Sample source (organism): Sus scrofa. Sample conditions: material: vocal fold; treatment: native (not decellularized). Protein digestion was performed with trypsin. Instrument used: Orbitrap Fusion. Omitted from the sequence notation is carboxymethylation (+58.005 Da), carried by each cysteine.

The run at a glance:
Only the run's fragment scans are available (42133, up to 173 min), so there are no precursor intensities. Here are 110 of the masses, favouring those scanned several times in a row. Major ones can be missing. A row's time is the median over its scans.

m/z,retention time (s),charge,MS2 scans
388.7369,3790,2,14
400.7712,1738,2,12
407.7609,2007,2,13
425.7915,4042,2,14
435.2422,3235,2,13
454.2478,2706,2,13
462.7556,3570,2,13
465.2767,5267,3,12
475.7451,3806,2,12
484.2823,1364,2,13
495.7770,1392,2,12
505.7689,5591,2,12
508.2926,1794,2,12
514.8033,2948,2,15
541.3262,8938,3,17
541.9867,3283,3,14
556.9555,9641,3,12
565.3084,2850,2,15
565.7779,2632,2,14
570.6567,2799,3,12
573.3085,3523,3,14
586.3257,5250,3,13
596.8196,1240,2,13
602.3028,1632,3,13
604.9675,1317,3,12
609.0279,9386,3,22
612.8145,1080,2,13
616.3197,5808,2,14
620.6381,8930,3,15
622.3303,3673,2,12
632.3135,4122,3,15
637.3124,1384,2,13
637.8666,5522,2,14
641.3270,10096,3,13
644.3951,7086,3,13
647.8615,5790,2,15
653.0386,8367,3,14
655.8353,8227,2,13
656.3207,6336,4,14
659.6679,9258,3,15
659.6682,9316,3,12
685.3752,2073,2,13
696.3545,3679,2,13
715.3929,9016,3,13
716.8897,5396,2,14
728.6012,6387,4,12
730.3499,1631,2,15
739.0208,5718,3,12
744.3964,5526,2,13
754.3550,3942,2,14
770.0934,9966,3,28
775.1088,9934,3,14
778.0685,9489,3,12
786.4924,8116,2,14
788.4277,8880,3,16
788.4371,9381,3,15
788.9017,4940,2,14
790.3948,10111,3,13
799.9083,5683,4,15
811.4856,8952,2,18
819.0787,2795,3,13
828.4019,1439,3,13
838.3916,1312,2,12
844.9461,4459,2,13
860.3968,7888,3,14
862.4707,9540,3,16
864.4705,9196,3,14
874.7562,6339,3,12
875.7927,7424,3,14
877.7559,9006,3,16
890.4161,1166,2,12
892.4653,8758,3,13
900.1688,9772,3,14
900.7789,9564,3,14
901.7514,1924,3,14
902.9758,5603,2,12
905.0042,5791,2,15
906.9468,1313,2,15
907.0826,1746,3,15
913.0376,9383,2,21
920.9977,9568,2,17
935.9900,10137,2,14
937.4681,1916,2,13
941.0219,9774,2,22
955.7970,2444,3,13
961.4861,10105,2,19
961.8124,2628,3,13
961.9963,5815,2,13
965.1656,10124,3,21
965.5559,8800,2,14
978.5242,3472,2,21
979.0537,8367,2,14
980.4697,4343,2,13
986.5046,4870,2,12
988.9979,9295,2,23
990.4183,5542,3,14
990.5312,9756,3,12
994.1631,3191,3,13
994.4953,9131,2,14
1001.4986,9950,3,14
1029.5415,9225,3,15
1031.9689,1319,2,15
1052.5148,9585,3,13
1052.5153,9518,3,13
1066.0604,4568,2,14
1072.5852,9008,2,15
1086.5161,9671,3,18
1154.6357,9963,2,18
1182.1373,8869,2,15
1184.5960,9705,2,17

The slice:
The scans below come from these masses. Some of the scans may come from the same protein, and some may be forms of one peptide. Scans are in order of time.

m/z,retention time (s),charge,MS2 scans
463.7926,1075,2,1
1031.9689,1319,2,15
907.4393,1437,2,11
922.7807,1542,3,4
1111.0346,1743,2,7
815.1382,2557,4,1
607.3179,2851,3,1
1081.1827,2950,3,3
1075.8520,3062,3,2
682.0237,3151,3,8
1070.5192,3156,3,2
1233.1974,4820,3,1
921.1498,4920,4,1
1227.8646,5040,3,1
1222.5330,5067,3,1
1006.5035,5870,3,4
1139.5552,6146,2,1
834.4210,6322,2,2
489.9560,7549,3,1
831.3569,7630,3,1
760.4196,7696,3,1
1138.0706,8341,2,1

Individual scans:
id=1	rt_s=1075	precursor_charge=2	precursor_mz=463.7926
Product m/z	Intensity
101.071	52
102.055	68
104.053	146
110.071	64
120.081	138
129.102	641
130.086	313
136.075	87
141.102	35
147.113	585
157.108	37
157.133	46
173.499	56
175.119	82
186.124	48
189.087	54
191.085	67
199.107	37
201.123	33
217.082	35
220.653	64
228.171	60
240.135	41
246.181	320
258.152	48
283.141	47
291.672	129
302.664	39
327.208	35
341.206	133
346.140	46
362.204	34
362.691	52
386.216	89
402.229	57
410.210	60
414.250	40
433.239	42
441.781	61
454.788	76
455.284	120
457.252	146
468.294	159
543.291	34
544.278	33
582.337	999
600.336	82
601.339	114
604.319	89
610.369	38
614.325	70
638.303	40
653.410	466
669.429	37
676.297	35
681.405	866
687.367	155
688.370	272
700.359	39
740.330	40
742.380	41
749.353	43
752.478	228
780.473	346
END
Assignment: RTPINVVK
Match confidence: near certain, 99%
Protein: Gelsolin (GSN, P20305)
Identified fragments: y1 at 147.113 | y2 at 246.181 | y6 at 669.429 | b4 at 468.294 | b5 at 582.337 | b5^2+ at 291.672 | b6 at 681.405 | b6^2+ at 341.206 | b7 at 780.473 | y1-18 at 129.102 | y1-17 at 130.086 | y2-18 at 228.171 | a6 at 653.410 | a7 at 752.478 | precursor-18^2+ at 454.788 | precursor-17^2+ at 455.284 | int(TP) at 199.107

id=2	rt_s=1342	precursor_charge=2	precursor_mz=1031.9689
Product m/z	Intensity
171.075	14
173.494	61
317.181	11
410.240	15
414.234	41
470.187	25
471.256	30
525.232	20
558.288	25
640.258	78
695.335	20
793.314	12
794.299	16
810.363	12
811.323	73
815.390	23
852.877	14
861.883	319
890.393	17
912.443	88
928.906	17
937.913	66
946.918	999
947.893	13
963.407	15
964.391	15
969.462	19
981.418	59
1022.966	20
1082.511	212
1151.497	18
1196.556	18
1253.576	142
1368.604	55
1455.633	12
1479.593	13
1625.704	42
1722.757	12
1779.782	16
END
Assignment: unassigned

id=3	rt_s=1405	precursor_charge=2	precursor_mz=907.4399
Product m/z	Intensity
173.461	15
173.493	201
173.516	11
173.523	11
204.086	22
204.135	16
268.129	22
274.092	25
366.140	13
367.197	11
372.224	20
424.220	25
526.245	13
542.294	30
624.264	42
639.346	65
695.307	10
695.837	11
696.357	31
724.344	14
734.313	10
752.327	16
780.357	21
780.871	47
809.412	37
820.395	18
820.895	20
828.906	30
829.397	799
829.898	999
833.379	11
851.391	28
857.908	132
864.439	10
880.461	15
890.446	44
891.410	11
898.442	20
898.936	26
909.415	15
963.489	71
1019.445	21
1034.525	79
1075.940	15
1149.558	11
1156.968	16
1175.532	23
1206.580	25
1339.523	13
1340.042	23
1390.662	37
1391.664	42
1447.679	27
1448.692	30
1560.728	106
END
Assignment: unassigned

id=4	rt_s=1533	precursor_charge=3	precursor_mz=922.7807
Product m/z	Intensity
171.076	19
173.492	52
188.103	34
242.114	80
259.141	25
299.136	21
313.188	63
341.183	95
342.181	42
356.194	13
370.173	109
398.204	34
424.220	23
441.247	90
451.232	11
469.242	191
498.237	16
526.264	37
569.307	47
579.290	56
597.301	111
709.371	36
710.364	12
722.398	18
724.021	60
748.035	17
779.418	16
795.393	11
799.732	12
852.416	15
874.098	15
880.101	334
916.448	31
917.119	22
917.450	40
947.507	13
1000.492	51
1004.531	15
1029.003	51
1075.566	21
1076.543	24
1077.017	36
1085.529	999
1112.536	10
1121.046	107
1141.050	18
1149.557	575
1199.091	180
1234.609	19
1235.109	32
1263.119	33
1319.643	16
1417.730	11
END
Assignment: GAP(+15.99)GAVGAP(+15.99)GPAGANGDRGEAGPAGPAGPAGPR
Match confidence: very likely, 90%
Protein: Collagen type I alpha 2 chain (COL1A2, A0A8W4FM91)
Identified fragments: y8 at 722.398 | y9 at 779.418 | y11 at 947.507 | y12 at 1004.531 | y13 at 1075.566 | y16 at 1417.730 | y16^2+ at 709.371 | y18^2+ at 795.393 | y19^2+ at 852.416 | y21^2+ at 916.448 | y23^2+ at 1000.492 | y24^2+ at 1029.003 | y25^2+ at 1085.529 | y26^2+ at 1121.046 | y27^2+ at 1149.557 | y28^2+ at 1199.091 | y29^2+ at 1234.609 | y30^2+ at 1263.119 | y31^2+ at 1319.643 | y31^3+ at 880.101 | b3 at 242.114 | b4 at 299.136 | b5 at 370.173 | b6 at 469.242 | b7 at 526.264 | b8 at 597.301 | y25-17^2+ at 1077.017 | y26-17^2+ at 1112.536 | y27-17^2+ at 1141.050 | b6-18 at 451.232 | b8-18 at 579.290 | b12-18 at 917.450 | a5 at 342.181 | a6 at 441.247 | a8 at 569.307 | int(P(+15.99)G) at 171.076 | int(P(+15.99)GAV) at 341.183 | int(P(+15.99)GAVG) at 398.204 | y29^2+ 13C at 1235.109

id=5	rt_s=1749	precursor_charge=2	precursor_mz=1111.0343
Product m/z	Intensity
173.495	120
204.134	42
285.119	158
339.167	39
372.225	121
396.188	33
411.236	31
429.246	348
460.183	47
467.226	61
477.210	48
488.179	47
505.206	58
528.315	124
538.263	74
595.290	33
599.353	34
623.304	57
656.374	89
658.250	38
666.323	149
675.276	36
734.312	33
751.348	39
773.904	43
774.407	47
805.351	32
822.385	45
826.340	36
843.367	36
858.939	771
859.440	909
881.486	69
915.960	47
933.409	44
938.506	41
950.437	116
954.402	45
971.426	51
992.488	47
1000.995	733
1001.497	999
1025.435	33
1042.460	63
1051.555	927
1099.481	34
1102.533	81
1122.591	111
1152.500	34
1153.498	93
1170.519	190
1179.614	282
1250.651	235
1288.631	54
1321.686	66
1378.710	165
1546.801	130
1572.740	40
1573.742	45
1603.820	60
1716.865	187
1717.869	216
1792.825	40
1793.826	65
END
Assignment: GYP(+15.99)GNP(+15.99)GPAGAAGAP(+15.99)GPQGAVGPAGK
Match confidence: likely, 75%
Protein: Collagen type I alpha 2 chain (COL1A2, A0A8W4FM91), if the peptide is right
Identified fragments: y2 at 204.134 | y4 at 372.225 | y5 at 429.246 | y6 at 528.315 | y7 at 599.353 | y8 at 656.374 | y10 at 881.486 | y11 at 938.506 | y12 at 1051.555 | y13 at 1122.591 | y14 at 1179.614 | y15 at 1250.651 | y16 at 1321.686 | y17 at 1378.710 | y19 at 1546.801 | y19^2+ at 773.904 | y20 at 1603.820 | y21 at 1716.865 | y21^2+ at 858.939 | y22^2+ at 915.960 | y24^2+ at 1000.995 | b5 at 505.206 | b7 at 675.276 | b9 at 843.367 | b11 at 971.426 | b12 at 1042.460 | b13 at 1099.481 | b14 at 1170.519 | b21 at 1792.825 | y24-17^2+ at 992.488 | b5-17 at 488.179 | b7-17 at 658.250 | b9-17 at 826.340 | b11-17 at 954.402 | b12-17 at 1025.435 | b14-18 at 1152.500 | b14-17 at 1153.498 | a5 at 477.210 | precursor-17^2+ at 1102.533 | int(P(+15.99)GN) at 285.119 | int(P(+15.99)GPA) at 339.167 | int(P(+15.99)GPQ) at 396.188 | int(P(+15.99)GPAGA) at 467.226 | y19^2+ 13C at 774.407 | y21^2+ 13C at 859.440 | y24^2+ 13C at 1001.497 | y21 13C at 1717.869 | b21 13C at 1793.826

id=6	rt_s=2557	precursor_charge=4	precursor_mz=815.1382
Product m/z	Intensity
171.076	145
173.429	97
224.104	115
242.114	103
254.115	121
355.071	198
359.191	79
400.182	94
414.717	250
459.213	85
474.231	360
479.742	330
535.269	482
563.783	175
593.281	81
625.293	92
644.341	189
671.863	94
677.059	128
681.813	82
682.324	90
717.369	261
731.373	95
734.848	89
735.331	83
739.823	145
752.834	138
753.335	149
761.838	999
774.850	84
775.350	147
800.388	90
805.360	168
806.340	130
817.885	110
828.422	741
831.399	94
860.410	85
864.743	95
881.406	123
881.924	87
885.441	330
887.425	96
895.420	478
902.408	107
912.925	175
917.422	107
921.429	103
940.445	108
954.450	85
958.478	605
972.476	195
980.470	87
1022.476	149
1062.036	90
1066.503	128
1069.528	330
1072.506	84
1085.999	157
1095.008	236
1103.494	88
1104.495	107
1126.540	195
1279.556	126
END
Assignment: GPSGP(+15.99)P(+15.99)GPDGNKGEP(+15.99)GVLGAP(+15.99)GTAGPSGPSGLP(+15.99)GER
Match confidence: long shot, 15%
Also possible: GPSGPP(+15.99)GP(+15.99)DGNKGEP(+15.99)GVLGAP(+15.99)GTAGPSGPSGLP(+15.99)GER, long shot, 15%
Protein: Collagen type I alpha 2 chain (COL1A2, A0A8W4FM91), if the peptide is right
Identified fragments (top candidate): y4 at 474.231 | y6 at 644.341 | y7 at 731.373 | y8 at 828.422 | y8^2+ at 414.717 | y9 at 885.441 | y10 at 972.476 | y11 at 1069.528 | y11^2+ at 535.269 | y12 at 1126.540 | y12^2+ at 563.783 | y16^2+ at 734.848 | y28^3+ at 860.410 | b3 at 242.114 | b14 at 1279.556 | b17^2+ at 774.850 | b18^2+ at 831.399 | b20^2+ at 895.420 | b22^2+ at 980.470 | b24^2+ at 1066.503 | b25^2+ at 1095.008 | y10-18 at 954.450 | b3-18 at 224.104 | b23-17^2+ at 1022.476 | b25-18^2+ at 1085.999 | int(GP(+15.99)) at 171.076 | int(P(+15.99)GTAG) at 400.182 | b17^2+ 13C at 775.350

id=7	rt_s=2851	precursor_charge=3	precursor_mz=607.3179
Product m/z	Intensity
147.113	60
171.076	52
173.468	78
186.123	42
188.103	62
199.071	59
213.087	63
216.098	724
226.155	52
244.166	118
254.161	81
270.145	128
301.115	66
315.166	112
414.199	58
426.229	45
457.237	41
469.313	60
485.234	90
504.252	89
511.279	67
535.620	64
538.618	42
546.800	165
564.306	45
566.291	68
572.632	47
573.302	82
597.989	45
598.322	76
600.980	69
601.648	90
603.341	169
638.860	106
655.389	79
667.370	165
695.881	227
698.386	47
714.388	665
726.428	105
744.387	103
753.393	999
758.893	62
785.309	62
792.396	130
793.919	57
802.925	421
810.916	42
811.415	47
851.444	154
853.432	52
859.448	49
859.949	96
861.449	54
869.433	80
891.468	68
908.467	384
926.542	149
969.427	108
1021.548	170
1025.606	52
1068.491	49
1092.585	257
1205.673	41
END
Assignment: TNVN(+0.98)GGAIALGHPLGGSGAR
Match confidence: near certain, 99%
Protein: Acetyl-CoA acyltransferase 2 (ACAA2, A0A8D0NUH5)
Identified fragments: y6 at 504.252 | y8 at 714.388 | y9 at 851.444 | y9^2+ at 426.229 | y10 at 908.467 | y11 at 1021.548 | y11^2+ at 511.279 | y12 at 1092.585 | y12^2+ at 546.800 | y13 at 1205.673 | y13^2+ at 603.341 | y14^2+ at 638.860 | y15^2+ at 667.370 | y16^2+ at 695.881 | y17^2+ at 753.393 | y18^2+ at 802.925 | y18^3+ at 535.620 | y19^2+ at 859.949 | b2 at 216.098 | b3 at 315.166 | y17-18^2+ at 744.387 | y18-18^2+ at 793.919 | b2-17 at 199.071 | a2 at 188.103 | precursor-17^3+ at 601.648 | int(N(+0.98)GGA) at 301.115

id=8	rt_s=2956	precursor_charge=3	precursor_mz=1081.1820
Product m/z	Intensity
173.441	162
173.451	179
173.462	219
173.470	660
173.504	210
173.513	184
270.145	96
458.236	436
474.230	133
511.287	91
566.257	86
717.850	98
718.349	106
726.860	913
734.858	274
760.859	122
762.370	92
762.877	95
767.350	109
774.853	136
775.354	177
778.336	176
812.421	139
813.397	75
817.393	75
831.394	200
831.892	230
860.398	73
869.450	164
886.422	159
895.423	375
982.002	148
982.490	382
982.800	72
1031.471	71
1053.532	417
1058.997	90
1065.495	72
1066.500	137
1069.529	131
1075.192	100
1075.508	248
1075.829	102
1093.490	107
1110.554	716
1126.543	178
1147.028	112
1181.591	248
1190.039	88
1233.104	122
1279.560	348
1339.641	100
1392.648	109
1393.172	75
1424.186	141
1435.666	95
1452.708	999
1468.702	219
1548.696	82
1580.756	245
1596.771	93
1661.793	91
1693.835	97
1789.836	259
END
Assignment: GPSGPP(+15.99)GP(+15.99)DGNKGEP(+15.99)GVLGAP(+15.99)GTAGPSGPSGLPGER
Match confidence: long shot, 30%
Protein: Collagen type I alpha 2 chain (COL1A2, A0A8W4FM91), if the peptide is right
Identified fragments: y4 at 458.236 | y8 at 812.421 | y9 at 869.450 | y11 at 1053.532 | y12 at 1110.554 | y13 at 1181.591 | y15 at 1339.641 | y16 at 1452.708 | y16^2+ at 726.860 | y17^2+ at 762.370 | y18 at 1580.756 | y19 at 1693.835 | y22^2+ at 982.002 | b7 at 566.257 | b12 at 1093.490 | b14 at 1279.560 | b17 at 1548.696 | b17^2+ at 774.853 | b18 at 1661.793 | b18^2+ at 831.394 | b20 at 1789.836 | b20^2+ at 895.423 | b24^2+ at 1066.500 | b32^2+ at 1392.648 | y16-17 at 1435.666 | y16-18^2+ at 717.850 | y16-17^2+ at 718.349 | b20-18^2+ at 886.422 | a12 at 1065.495 | precursor-18^3+ at 1075.192 | precursor-17^3+ at 1075.508 | int(P(+15.99)GV) at 270.145 | int(P(+15.99)GVLGA) at 511.287 | y17^2+ 13C at 762.877 | b17^2+ 13C at 775.354 | b18^2+ 13C at 831.892

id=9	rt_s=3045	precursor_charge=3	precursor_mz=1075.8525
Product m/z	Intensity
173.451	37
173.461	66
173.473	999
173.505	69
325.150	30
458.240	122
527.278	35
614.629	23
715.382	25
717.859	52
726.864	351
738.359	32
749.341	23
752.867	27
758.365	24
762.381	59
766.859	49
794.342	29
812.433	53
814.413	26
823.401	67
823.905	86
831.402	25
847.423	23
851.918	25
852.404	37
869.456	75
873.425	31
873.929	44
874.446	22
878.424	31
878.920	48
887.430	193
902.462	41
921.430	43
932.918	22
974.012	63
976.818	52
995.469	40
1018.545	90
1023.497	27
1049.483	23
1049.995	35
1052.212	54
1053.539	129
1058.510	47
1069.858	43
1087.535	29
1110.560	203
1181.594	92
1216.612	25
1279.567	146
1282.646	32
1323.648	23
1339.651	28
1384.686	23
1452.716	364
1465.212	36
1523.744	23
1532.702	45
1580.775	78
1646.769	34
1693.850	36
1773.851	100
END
Assignment: GPSGP(+15.99)P(+15.99)GPDGNKGEPGVLGAP(+15.99)GTAGPSGPSGLPGER
Match confidence: long shot, 15%
Also possible: GPSGPP(+15.99)GP(+15.99)DGNKGEPGVLGAP(+15.99)GTAGPSGPSGLPGER, long shot, 15%; GP(+15.99)SGPP(+15.99)GPDGNKGEPGVLGAP(+15.99)GTAGPSGPSGLPGER, long shot, 10%
Protein: Collagen type I alpha 2 chain (COL1A2, A0A8W4FM91), if the peptide is right
Identified fragments (top candidate): y4 at 458.240 | y7 at 715.382 | y8 at 812.433 | y9 at 869.456 | y11 at 1053.539 | y11^2+ at 527.278 | y12 at 1110.560 | y13 at 1181.594 | y14 at 1282.646 | y15 at 1339.651 | y16 at 1452.716 | y16^2+ at 726.864 | y17 at 1523.744 | y17^2+ at 762.381 | y18 at 1580.775 | y19 at 1693.850 | y19^2+ at 847.423 | y22^2+ at 974.012 | y27^2+ at 1216.612 | b9 at 794.342 | b14 at 1279.567 | b17 at 1532.702 | b17^2+ at 766.859 | b18^2+ at 823.401 | b19^2+ at 851.918 | b20 at 1773.851 | b20^2+ at 887.430 | b24^2+ at 1058.510 | b32^2+ at 1384.686 | y16-18^2+ at 717.859 | b20-18^2+ at 878.424 | b20-17^2+ at 878.920 | b24-17^2+ at 1049.995 | precursor-18^3+ at 1069.858 | b18^2+ 13C at 823.905

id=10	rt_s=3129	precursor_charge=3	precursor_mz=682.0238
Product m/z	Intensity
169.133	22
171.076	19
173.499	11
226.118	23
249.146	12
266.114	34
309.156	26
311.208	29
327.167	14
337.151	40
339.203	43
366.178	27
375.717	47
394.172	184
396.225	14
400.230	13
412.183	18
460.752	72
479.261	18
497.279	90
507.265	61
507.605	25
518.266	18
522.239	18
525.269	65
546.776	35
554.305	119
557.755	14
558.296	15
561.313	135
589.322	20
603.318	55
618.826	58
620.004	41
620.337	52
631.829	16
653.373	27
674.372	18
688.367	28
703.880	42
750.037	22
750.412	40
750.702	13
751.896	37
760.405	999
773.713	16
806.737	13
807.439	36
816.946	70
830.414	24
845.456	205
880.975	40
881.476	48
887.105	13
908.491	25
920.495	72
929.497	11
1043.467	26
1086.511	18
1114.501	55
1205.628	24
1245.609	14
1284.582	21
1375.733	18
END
Assignment: EGPAGLP(+15.99)GIDGRP(+15.99)GPIGPAGAR
Match confidence: long shot, 35%
Protein: Collagen type I alpha 2 chain (COL1A2, A0A8W4FM91), if the peptide is right
Identified fragments: y10 at 908.491 | y12^2+ at 561.313 | y13^2+ at 618.826 | y15^2+ at 703.880 | y16^2+ at 760.405 | y17^2+ at 816.946 | y18^2+ at 845.456 | y19^2+ at 880.975 | y20^2+ at 929.497 | y20^3+ at 620.004 | b5 at 412.183 | b6 at 525.269 | y16-17^2+ at 751.896 | y20-18^2+ at 920.495 | b3-18 at 266.114 | b4-18 at 337.151 | b5-18 at 394.172 | int(P(+15.99)G) at 171.076 | int(GPA) at 226.118 | int(PAGL) at 339.203 | y20^3+ 13C at 620.337 | y19^2+ 13C at 881.476

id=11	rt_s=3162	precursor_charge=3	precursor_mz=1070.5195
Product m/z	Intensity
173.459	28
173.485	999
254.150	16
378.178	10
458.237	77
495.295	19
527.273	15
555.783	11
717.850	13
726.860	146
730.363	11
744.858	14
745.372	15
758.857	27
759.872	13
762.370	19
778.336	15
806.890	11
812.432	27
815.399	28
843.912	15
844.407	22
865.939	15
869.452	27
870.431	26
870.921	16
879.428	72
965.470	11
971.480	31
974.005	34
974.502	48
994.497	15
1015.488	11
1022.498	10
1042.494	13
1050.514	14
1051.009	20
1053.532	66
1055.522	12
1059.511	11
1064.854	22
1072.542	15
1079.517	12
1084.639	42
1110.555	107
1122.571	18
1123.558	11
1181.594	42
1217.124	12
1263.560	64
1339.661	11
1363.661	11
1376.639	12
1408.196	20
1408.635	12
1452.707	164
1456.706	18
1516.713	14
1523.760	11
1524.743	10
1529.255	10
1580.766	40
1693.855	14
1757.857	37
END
Assignment: GPSGPP(+15.99)GPDGNKGEPGVLGAP(+15.99)GTAGPSGPSGLPGER
Match confidence: long shot, 35%
Protein: Collagen type I alpha 2 chain (COL1A2, A0A8W4FM91), if the peptide is right
Identified fragments: y4 at 458.237 | y8 at 812.432 | y9 at 869.452 | y11 at 1053.532 | y11^2+ at 527.273 | y12 at 1110.555 | y12^2+ at 555.783 | y13 at 1181.594 | y15 at 1339.661 | y16 at 1452.707 | y16^2+ at 726.860 | y17 at 1523.760 | y17^2+ at 762.370 | y18 at 1580.766 | y19 at 1693.855 | y22^2+ at 974.005 | b9 at 778.336 | b14 at 1263.560 | b17 at 1516.713 | b17^2+ at 758.857 | b18^2+ at 815.399 | b19^2+ at 843.912 | b20 at 1757.857 | b20^2+ at 879.428 | b24^2+ at 1050.514 | y16-18^2+ at 717.850 | y25-17^2+ at 1122.571 | b5-18 at 378.178 | b18-17^2+ at 806.890 | b20-18^2+ at 870.431 | b20-17^2+ at 870.921 | precursor-17^3+ at 1064.854 | int(PGV) at 254.150 | int(PGVLGA) at 495.295 | b19^2+ 13C at 844.407 | y22^2+ 13C at 974.502 | b24^2+ 13C at 1051.009

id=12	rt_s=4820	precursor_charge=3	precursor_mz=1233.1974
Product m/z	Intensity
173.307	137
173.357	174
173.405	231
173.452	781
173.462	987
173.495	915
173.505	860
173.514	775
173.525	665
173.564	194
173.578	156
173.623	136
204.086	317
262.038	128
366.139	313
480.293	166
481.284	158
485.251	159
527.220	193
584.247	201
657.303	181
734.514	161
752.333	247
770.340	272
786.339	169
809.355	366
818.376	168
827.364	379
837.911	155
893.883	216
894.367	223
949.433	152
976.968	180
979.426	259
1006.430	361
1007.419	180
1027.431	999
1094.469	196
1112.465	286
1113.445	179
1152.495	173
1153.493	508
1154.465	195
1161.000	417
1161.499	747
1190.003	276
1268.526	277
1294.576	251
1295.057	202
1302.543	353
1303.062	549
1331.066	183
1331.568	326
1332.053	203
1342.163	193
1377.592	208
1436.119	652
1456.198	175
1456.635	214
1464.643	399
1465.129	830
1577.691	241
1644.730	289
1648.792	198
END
Assignment: GSQGSQGPAGPP(+15.99)GP(+15.99)P(+15.99)GPP(+15.99)GP(+15.99)PGPSGGGYDFGYEGDFYR
Match confidence: long shot, 20%
Also possible: GSQGSQGPAGP(+15.99)PGP(+15.99)P(+15.99)GPP(+15.99)GPP(+15.99)GPSGGGYDFGYEGDFYR, long shot, 20%
Protein: Collagen type I alpha 2 chain (COL1A2, A0A8W4FM91), if the peptide is right
Identified fragments (top candidate): y3 at 485.251 | y5 at 657.303 | y6 at 786.339 | y8 at 1006.430 | y9 at 1153.493 | y10 at 1268.526 | y16^2+ at 893.883 | y19^2+ at 1027.431 | y21^2+ at 1112.465 | y22^2+ at 1161.000 | y25^2+ at 1302.543 | y26^2+ at 1331.066 | y28^2+ at 1436.119 | y29^2+ at 1464.643 | b9 at 770.340 | b10 at 827.364 | b13 at 1094.469 | b16 at 1377.592 | b19 at 1644.730 | y22-17^2+ at 1152.495 | b6-18 at 527.220 | b7-18 at 584.247 | b9-18 at 752.333 | b10-18 at 809.355 | b17-18 at 1456.635 | y22^2+ 13C at 1161.499 | y26^2+ 13C at 1331.568

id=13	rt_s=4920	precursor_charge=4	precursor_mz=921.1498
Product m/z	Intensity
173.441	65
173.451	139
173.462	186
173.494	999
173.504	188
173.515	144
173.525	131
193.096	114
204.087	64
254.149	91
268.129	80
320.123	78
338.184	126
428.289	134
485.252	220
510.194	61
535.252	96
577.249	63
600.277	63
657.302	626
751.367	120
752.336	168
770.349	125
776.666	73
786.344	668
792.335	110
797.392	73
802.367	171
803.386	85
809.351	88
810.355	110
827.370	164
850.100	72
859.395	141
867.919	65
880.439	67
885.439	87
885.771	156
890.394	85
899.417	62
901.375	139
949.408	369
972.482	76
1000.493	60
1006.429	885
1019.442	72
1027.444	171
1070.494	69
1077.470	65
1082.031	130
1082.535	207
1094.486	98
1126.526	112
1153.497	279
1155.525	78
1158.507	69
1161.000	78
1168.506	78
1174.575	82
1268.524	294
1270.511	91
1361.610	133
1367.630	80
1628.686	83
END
Assignment: GSQGSQGPAGP(+15.99)PGP(+15.99)PGP(+15.99)P(+15.99)GPPGPSGGGYDFGYEGDFYR
Match confidence: long shot, 5%
Also possible: GSQGSQGPAGPP(+15.99)GP(+15.99)PGP(+15.99)PGP(+15.99)PGPSGGGYDFGYEGDFYR, long shot, 5%; GSQGSQGPAGP(+15.99)PGP(+15.99)PGPP(+15.99)GP(+15.99)PGPSGGGYDFGYEGDFYR, long shot, 5%; GSQGSQGPAGP(+15.99)PGP(+15.99)PGP(+15.99)PGPP(+15.99)GPSGGGYDFGYEGDFYR, long shot, 5%
Protein: Collagen type I alpha 2 chain (COL1A2, A0A8W4FM91), if the peptide is right
Identified fragments (top candidate): y2 at 338.184 | y3 at 485.252 | y4 at 600.277 | y5 at 657.302 | y6 at 786.344 | y7 at 949.408 | y8 at 1006.429 | y9 at 1153.497 | y9^2+ at 577.249 | y10 at 1268.524 | y19^2+ at 1019.442 | y22^2+ at 1161.000 | b9 at 770.349 | b10 at 827.370 | b13 at 1094.486 | b16 at 1361.610 | b9-18 at 752.336 | b10-18 at 809.351 | b13-17 at 1077.470 | int(GP(+15.99)P) at 268.129 | int(DFG) at 320.123 | int(P(+15.99)PGP(+15.99)PG) at 535.252

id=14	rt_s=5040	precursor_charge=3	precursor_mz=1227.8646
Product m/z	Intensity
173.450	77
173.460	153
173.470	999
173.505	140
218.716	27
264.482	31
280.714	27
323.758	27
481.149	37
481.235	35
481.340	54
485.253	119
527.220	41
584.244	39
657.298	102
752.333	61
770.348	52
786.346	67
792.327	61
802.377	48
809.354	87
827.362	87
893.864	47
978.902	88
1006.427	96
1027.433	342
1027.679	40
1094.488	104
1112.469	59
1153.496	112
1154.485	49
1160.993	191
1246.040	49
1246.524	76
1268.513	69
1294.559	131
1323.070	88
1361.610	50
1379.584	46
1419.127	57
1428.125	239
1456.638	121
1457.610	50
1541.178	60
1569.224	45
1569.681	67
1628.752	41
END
Assignment: GSQGSQGPAGPP(+15.99)GPP(+15.99)GPP(+15.99)GPP(+15.99)GPSGGGYDFGYEGDFYR
Match confidence: long shot, 35%
Protein: Collagen type I alpha 2 chain (COL1A2, A0A8W4FM91), if the peptide is right
Identified fragments: y3 at 485.253 | y5 at 657.298 | y6 at 786.346 | y8 at 1006.427 | y9 at 1153.496 | y10 at 1268.513 | y16^2+ at 893.864 | y18^2+ at 978.902 | y19^2+ at 1027.433 | y21^2+ at 1112.469 | y22^2+ at 1160.993 | y24^2+ at 1246.040 | y25^2+ at 1294.559 | y26^2+ at 1323.070 | y27^2+ at 1379.584 | y28^2+ at 1428.125 | y29^2+ at 1456.638 | b9 at 770.348 | b10 at 827.362 | b13 at 1094.488 | b16 at 1361.610 | b19 at 1628.752 | y28-18^2+ at 1419.127 | b6-18 at 527.220 | b7-18 at 584.244 | b9-18 at 752.333 | b10-18 at 809.354

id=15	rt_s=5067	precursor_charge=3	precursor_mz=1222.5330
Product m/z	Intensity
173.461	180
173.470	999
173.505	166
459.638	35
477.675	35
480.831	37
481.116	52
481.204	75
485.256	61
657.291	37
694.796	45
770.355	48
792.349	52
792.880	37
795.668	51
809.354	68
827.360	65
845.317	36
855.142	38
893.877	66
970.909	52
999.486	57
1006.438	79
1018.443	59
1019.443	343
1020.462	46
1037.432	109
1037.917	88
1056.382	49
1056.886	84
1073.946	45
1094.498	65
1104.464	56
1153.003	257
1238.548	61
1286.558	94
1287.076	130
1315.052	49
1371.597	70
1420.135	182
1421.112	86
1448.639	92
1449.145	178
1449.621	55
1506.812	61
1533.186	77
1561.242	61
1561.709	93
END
Assignment: GSQGSQGPAGPP(+15.99)GPP(+15.99)GPP(+15.99)GPPGPSGGGYDFGYEGDFYR
Match confidence: long shot, 35%
Protein: Collagen type I alpha 2 chain (COL1A2, A0A8W4FM91), if the peptide is right
Identified fragments: y3 at 485.256 | y5 at 657.291 | y8 at 1006.438 | y16^2+ at 893.877 | y18^2+ at 970.909 | y19^2+ at 1019.443 | y21^2+ at 1104.464 | y22^2+ at 1153.003 | y25^2+ at 1286.558 | y26^2+ at 1315.052 | y27^2+ at 1371.597 | y28^2+ at 1420.135 | y29^2+ at 1448.639 | b9 at 770.355 | b10 at 827.360 | b13 at 1094.498 | b10-18 at 809.354 | b12-17 at 1020.462 | y29^2+ 13C at 1449.145

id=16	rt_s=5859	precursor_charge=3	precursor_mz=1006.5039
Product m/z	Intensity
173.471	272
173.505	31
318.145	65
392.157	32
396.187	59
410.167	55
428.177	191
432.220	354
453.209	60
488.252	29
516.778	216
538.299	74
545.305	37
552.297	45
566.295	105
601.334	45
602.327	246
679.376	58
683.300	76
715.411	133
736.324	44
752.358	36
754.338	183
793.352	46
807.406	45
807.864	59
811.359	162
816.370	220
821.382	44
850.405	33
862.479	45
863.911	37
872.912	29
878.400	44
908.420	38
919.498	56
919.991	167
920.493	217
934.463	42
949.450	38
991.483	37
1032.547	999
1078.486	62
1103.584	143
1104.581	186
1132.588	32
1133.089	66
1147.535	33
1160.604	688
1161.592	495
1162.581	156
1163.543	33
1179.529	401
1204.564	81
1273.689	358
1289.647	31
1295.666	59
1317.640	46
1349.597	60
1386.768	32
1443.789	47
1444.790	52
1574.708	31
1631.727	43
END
Assignment: GPSGEPGTAGPP(+15.99)GTP(+15.99)GPQGILGAP(+15.99)GFLGLP(+15.99)GSR
Match confidence: likely, 70%
Protein: Collagen type I alpha 2 chain (COL1A2, A0A8W4FM91), if the peptide is right
Identified fragments: y4 at 432.220 | y5 at 545.305 | y6 at 602.327 | y7 at 715.411 | y8 at 862.479 | y9 at 919.498 | y10 at 1032.547 | y10^2+ at 516.778 | y11 at 1103.584 | y11^2+ at 552.297 | y12 at 1160.604 | y13 at 1273.689 | y14 at 1386.768 | y15 at 1443.789 | y19^2+ at 919.991 | y24^2+ at 1132.588 | y28^2+ at 1295.666 | b5 at 428.177 | b8 at 683.300 | b9 at 754.338 | b10 at 811.359 | b11 at 908.420 | b13 at 1078.486 | b14 at 1179.529 | b16 at 1349.597 | b18 at 1574.708 | b19 at 1631.727 | b5-18 at 410.167 | b9-18 at 736.324 | b10-18 at 793.352 | int(P(+15.99)GF) at 318.145 | int(P(+15.99)GPQ) at 396.187 | int(P(+15.99)GPQG) at 453.209 | int(P(+15.99)GFLG) at 488.252 | int(P(+15.99)GPQGI) at 566.295 | int(P(+15.99)GFLGL) at 601.334 | y19^2+ 13C at 920.493 | y11 13C at 1104.581 | y24^2+ 13C at 1133.089 | y15 13C at 1444.790

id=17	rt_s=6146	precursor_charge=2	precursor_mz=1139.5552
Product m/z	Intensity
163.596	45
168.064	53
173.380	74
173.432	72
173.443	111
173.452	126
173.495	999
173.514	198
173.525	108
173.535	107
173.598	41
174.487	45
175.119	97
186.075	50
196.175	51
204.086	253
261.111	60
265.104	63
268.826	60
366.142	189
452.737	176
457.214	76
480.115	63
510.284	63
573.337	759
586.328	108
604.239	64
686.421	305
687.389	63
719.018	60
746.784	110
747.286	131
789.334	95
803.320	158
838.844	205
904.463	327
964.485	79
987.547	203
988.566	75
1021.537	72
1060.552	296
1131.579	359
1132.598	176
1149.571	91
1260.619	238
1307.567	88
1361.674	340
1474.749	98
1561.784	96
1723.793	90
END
Assignment: LSLQNCSLTEAGCGVLPSTLR
Match confidence: very likely, 90%
Protein: Ribonuclease inhibitor (RNH1, P10775)
Identified fragments: y1 at 175.119 | y5 at 573.337 | y6 at 686.421 | y10 at 1060.552 | y11 at 1131.579 | y12 at 1260.619 | y13 at 1361.674 | y14 at 1474.749 | y15 at 1561.784

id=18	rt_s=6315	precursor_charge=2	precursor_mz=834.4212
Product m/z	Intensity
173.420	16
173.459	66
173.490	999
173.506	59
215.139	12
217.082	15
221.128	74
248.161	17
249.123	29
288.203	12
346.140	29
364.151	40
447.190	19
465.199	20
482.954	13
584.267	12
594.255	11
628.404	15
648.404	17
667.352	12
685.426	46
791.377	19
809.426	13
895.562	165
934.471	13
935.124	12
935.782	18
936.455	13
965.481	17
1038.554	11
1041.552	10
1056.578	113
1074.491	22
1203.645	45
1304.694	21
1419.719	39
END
Assignment: TFDTFCPLGPALVTK
Match confidence: near certain, 99%
Protein: Fumarylacetoacetate hydrolase domain-containing protein 2 (FAHD2A, A0A8D0XGB3)
Identified fragments: y2 at 248.161 | y6 at 628.404 | y7 at 685.426 | y9 at 895.562 | y10 at 1056.578 | y11 at 1203.645 | y12 at 1304.694 | y13 at 1419.719 | b2 at 249.123 | b3 at 364.151 | b4 at 465.199 | b3-18 at 346.140 | b4-18 at 447.190 | b5-18 at 594.255 | a2 at 221.128

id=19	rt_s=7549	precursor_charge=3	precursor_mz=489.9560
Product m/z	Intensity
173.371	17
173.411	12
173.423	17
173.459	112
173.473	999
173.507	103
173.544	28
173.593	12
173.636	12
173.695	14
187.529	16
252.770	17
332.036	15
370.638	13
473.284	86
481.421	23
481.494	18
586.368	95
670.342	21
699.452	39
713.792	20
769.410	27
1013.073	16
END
Assignment: VGIEAAEVLLANLR
Match confidence: very likely, 90%
Protein: RNA 3'-terminal phosphate cyclase (RTCA, A0A8D0VCB0)
Identified fragments: y4 at 473.284 | y5 at 586.368 | y6 at 699.452 | b7 at 670.342 | b8 at 769.410

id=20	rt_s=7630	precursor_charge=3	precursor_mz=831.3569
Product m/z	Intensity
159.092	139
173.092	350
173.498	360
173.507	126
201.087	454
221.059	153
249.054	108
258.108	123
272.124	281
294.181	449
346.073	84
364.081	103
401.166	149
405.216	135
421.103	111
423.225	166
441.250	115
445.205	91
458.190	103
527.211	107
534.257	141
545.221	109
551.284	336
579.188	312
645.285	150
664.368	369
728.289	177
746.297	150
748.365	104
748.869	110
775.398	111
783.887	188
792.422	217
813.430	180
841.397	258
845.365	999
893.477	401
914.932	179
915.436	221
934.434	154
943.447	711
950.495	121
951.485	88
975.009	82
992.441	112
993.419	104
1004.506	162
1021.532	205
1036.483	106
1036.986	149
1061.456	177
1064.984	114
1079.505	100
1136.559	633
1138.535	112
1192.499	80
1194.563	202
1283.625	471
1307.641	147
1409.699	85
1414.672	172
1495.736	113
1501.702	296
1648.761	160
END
Assignment: CSDGWGFDASTLDEHGAMLFFK
Match confidence: near certain, 99%
Protein: Hemopexin (HPX, P50828)
Identified fragments: y2 at 294.181 | y3 at 441.250 | y7 at 813.430 | y8 at 950.495 | y10 at 1194.563 | y11 at 1307.641 | y13 at 1495.736 | y13^2+ at 748.365 | y14^2+ at 783.887 | y15^2+ at 841.397 | y16^2+ at 914.932 | y17^2+ at 943.447 | y18^2+ at 1036.483 | y19^2+ at 1064.984 | b2 at 249.054 | b3 at 364.081 | b4 at 421.103 | y17-18^2+ at 934.434 | b3-18 at 346.073 | a2 at 221.059 | imm. W at 159.092 | y13^2+ 13C at 748.869 | y16^2+ 13C at 915.436 | y18^2+ 13C at 1036.986

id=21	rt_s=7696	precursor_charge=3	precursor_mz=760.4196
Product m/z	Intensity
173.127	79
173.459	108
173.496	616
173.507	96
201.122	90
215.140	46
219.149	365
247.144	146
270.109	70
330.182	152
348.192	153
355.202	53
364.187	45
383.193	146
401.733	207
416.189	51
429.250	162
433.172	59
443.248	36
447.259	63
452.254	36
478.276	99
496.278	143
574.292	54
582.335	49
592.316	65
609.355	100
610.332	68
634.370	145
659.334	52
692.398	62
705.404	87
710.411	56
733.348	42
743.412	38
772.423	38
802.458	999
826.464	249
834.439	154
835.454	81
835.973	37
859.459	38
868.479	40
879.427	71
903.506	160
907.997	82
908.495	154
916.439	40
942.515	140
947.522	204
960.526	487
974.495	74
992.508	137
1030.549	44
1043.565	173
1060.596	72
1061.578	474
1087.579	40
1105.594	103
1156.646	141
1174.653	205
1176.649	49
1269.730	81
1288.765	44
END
Assignment: FVTVYPGDIILTGTPAGVGVFR
Match confidence: near certain, 99%
Protein: Fumarylacetoacetate hydrolase domain-containing protein 2 (FAHD2A, A0A8D0XGB3)
Identified fragments: y4 at 478.276 | y6 at 634.370 | y7 at 705.404 | y8 at 802.458 | y8^2+ at 401.733 | y9 at 903.506 | y9^2+ at 452.254 | y10 at 960.526 | y11 at 1061.578 | y12 at 1174.653 | b2 at 247.144 | b3 at 348.192 | b4 at 447.259 | b5 at 610.332 | b8 at 879.427 | b9 at 992.508 | b10 at 1105.594 | y9-18^2+ at 443.248 | y10-18 at 942.515 | y11-18 at 1043.565 | y12-18 at 1156.646 | y13-18 at 1269.730 | y14-17^2+ at 692.398 | y17-18^2+ at 826.464 | y18-18^2+ at 907.997 | y18-17^2+ at 908.495 | b3-18 at 330.182 | b4-18 at 429.250 | b5-18 at 592.316 | b9-18 at 974.495 | b10-18 at 1087.579 | a2 at 219.149 | int(VT-28) at 173.127 | int(VT) at 201.122 | int(LT) at 215.140 | int(PGD) at 270.109 | int(TVY) at 364.187 | int(PGDI) at 383.193 | int(YPGD) at 433.172 | int(PGDII) at 496.278

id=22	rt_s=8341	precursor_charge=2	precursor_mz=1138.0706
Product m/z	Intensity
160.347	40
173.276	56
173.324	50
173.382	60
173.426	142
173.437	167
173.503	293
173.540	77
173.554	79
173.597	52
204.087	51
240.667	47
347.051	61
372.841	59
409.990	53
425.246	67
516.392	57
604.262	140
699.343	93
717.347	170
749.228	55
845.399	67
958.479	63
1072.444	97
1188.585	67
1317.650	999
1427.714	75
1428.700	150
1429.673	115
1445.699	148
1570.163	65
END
Assignment: LLCESLLQPGCQLESLWVK
Match confidence: toss-up, 60%
Protein: Ribonuclease inhibitor (RNH1, P10775), if the peptide is right
Identified fragments: y11 at 1317.650 | y12 at 1445.699 | b5 at 604.262 | b6 at 717.347 | b8 at 958.479 | y12-18 at 1427.714 | y12-17 at 1428.700 | b6-18 at 699.343

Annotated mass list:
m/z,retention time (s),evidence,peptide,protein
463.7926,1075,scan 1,RTPINVVK,GSN
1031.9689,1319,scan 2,not assigned,-
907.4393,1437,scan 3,not assigned,-
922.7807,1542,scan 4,GAP(+15.99)GAVGAP(+15.99)GPAGANGDRGEAGPAGPAGPAGPR,COL1A2
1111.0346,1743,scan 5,GYP(+15.99)GNP(+15.99)GPAGAAGAP(+15.99)GPQGAVGPAGK (uncertain),"COL1A2, if the peptide is right"
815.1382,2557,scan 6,GPSGP(+15.99)P(+15.99)GPDGNKGEP(+15.99)GVLGAP(+15.99)GTAGPSGPSGLP(+15.99)GER (only a guess),"COL1A2, if the peptide is right"
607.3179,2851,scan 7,TNVN(+0.98)GGAIALGHPLGGSGAR,ACAA2
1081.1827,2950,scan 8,GPSGPP(+15.99)GP(+15.99)DGNKGEP(+15.99)GVLGAP(+15.99)GTAGPSGPSGLPGER (only a guess),"COL1A2, if the peptide is right"
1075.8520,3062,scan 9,GPSGP(+15.99)P(+15.99)GPDGNKGEPGVLGAP(+15.99)GTAGPSGPSGLPGER (only a guess),"COL1A2, if the peptide is right"
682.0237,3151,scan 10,EGPAGLP(+15.99)GIDGRP(+15.99)GPIGPAGAR (only a guess),"COL1A2, if the peptide is right"
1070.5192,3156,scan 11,GPSGPP(+15.99)GPDGNKGEPGVLGAP(+15.99)GTAGPSGPSGLPGER (only a guess),"COL1A2, if the peptide is right"
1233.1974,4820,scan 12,GSQGSQGPAGPP(+15.99)GP(+15.99)P(+15.99)GPP(+15.99)GP(+15.99)PGPSGGGYDFGYEGDFYR (only a guess),"COL1A2, if the peptide is right"
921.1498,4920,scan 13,GSQGSQGPAGP(+15.99)PGP(+15.99)PGP(+15.99)P(+15.99)GPPGPSGGGYDFGYEGDFYR (only a guess),"COL1A2, if the peptide is right"
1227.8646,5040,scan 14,GSQGSQGPAGPP(+15.99)GPP(+15.99)GPP(+15.99)GPP(+15.99)GPSGGGYDFGYEGDFYR (only a guess),"COL1A2, if the peptide is right"
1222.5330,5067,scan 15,GSQGSQGPAGPP(+15.99)GPP(+15.99)GPP(+15.99)GPPGPSGGGYDFGYEGDFYR (only a guess),"COL1A2, if the peptide is right"
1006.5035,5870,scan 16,GPSGEPGTAGPP(+15.99)GTP(+15.99)GPQGILGAP(+15.99)GFLGLP(+15.99)GSR (uncertain),"COL1A2, if the peptide is right"
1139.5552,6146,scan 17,LSLQNCSLTEAGCGVLPSTLR,RNH1
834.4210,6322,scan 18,TFDTFCPLGPALVTK,FAHD2A
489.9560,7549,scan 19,VGIEAAEVLLANLR,RTCA
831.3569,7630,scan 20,CSDGWGFDASTLDEHGAMLFFK,HPX
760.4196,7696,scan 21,FVTVYPGDIILTGTPAGVGVFR,FAHD2A
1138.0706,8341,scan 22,LLCESLLQPGCQLESLWVK (uncertain),"RNH1, if the peptide is right"

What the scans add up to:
- Scans 18 and 21: 2 peptides of Fumarylacetoacetate hydrolase domain-containing protein 2 (FAHD2A, A0A8D0XGB3). These scans cover residues 209-223 and 265-286 of its 332 residues.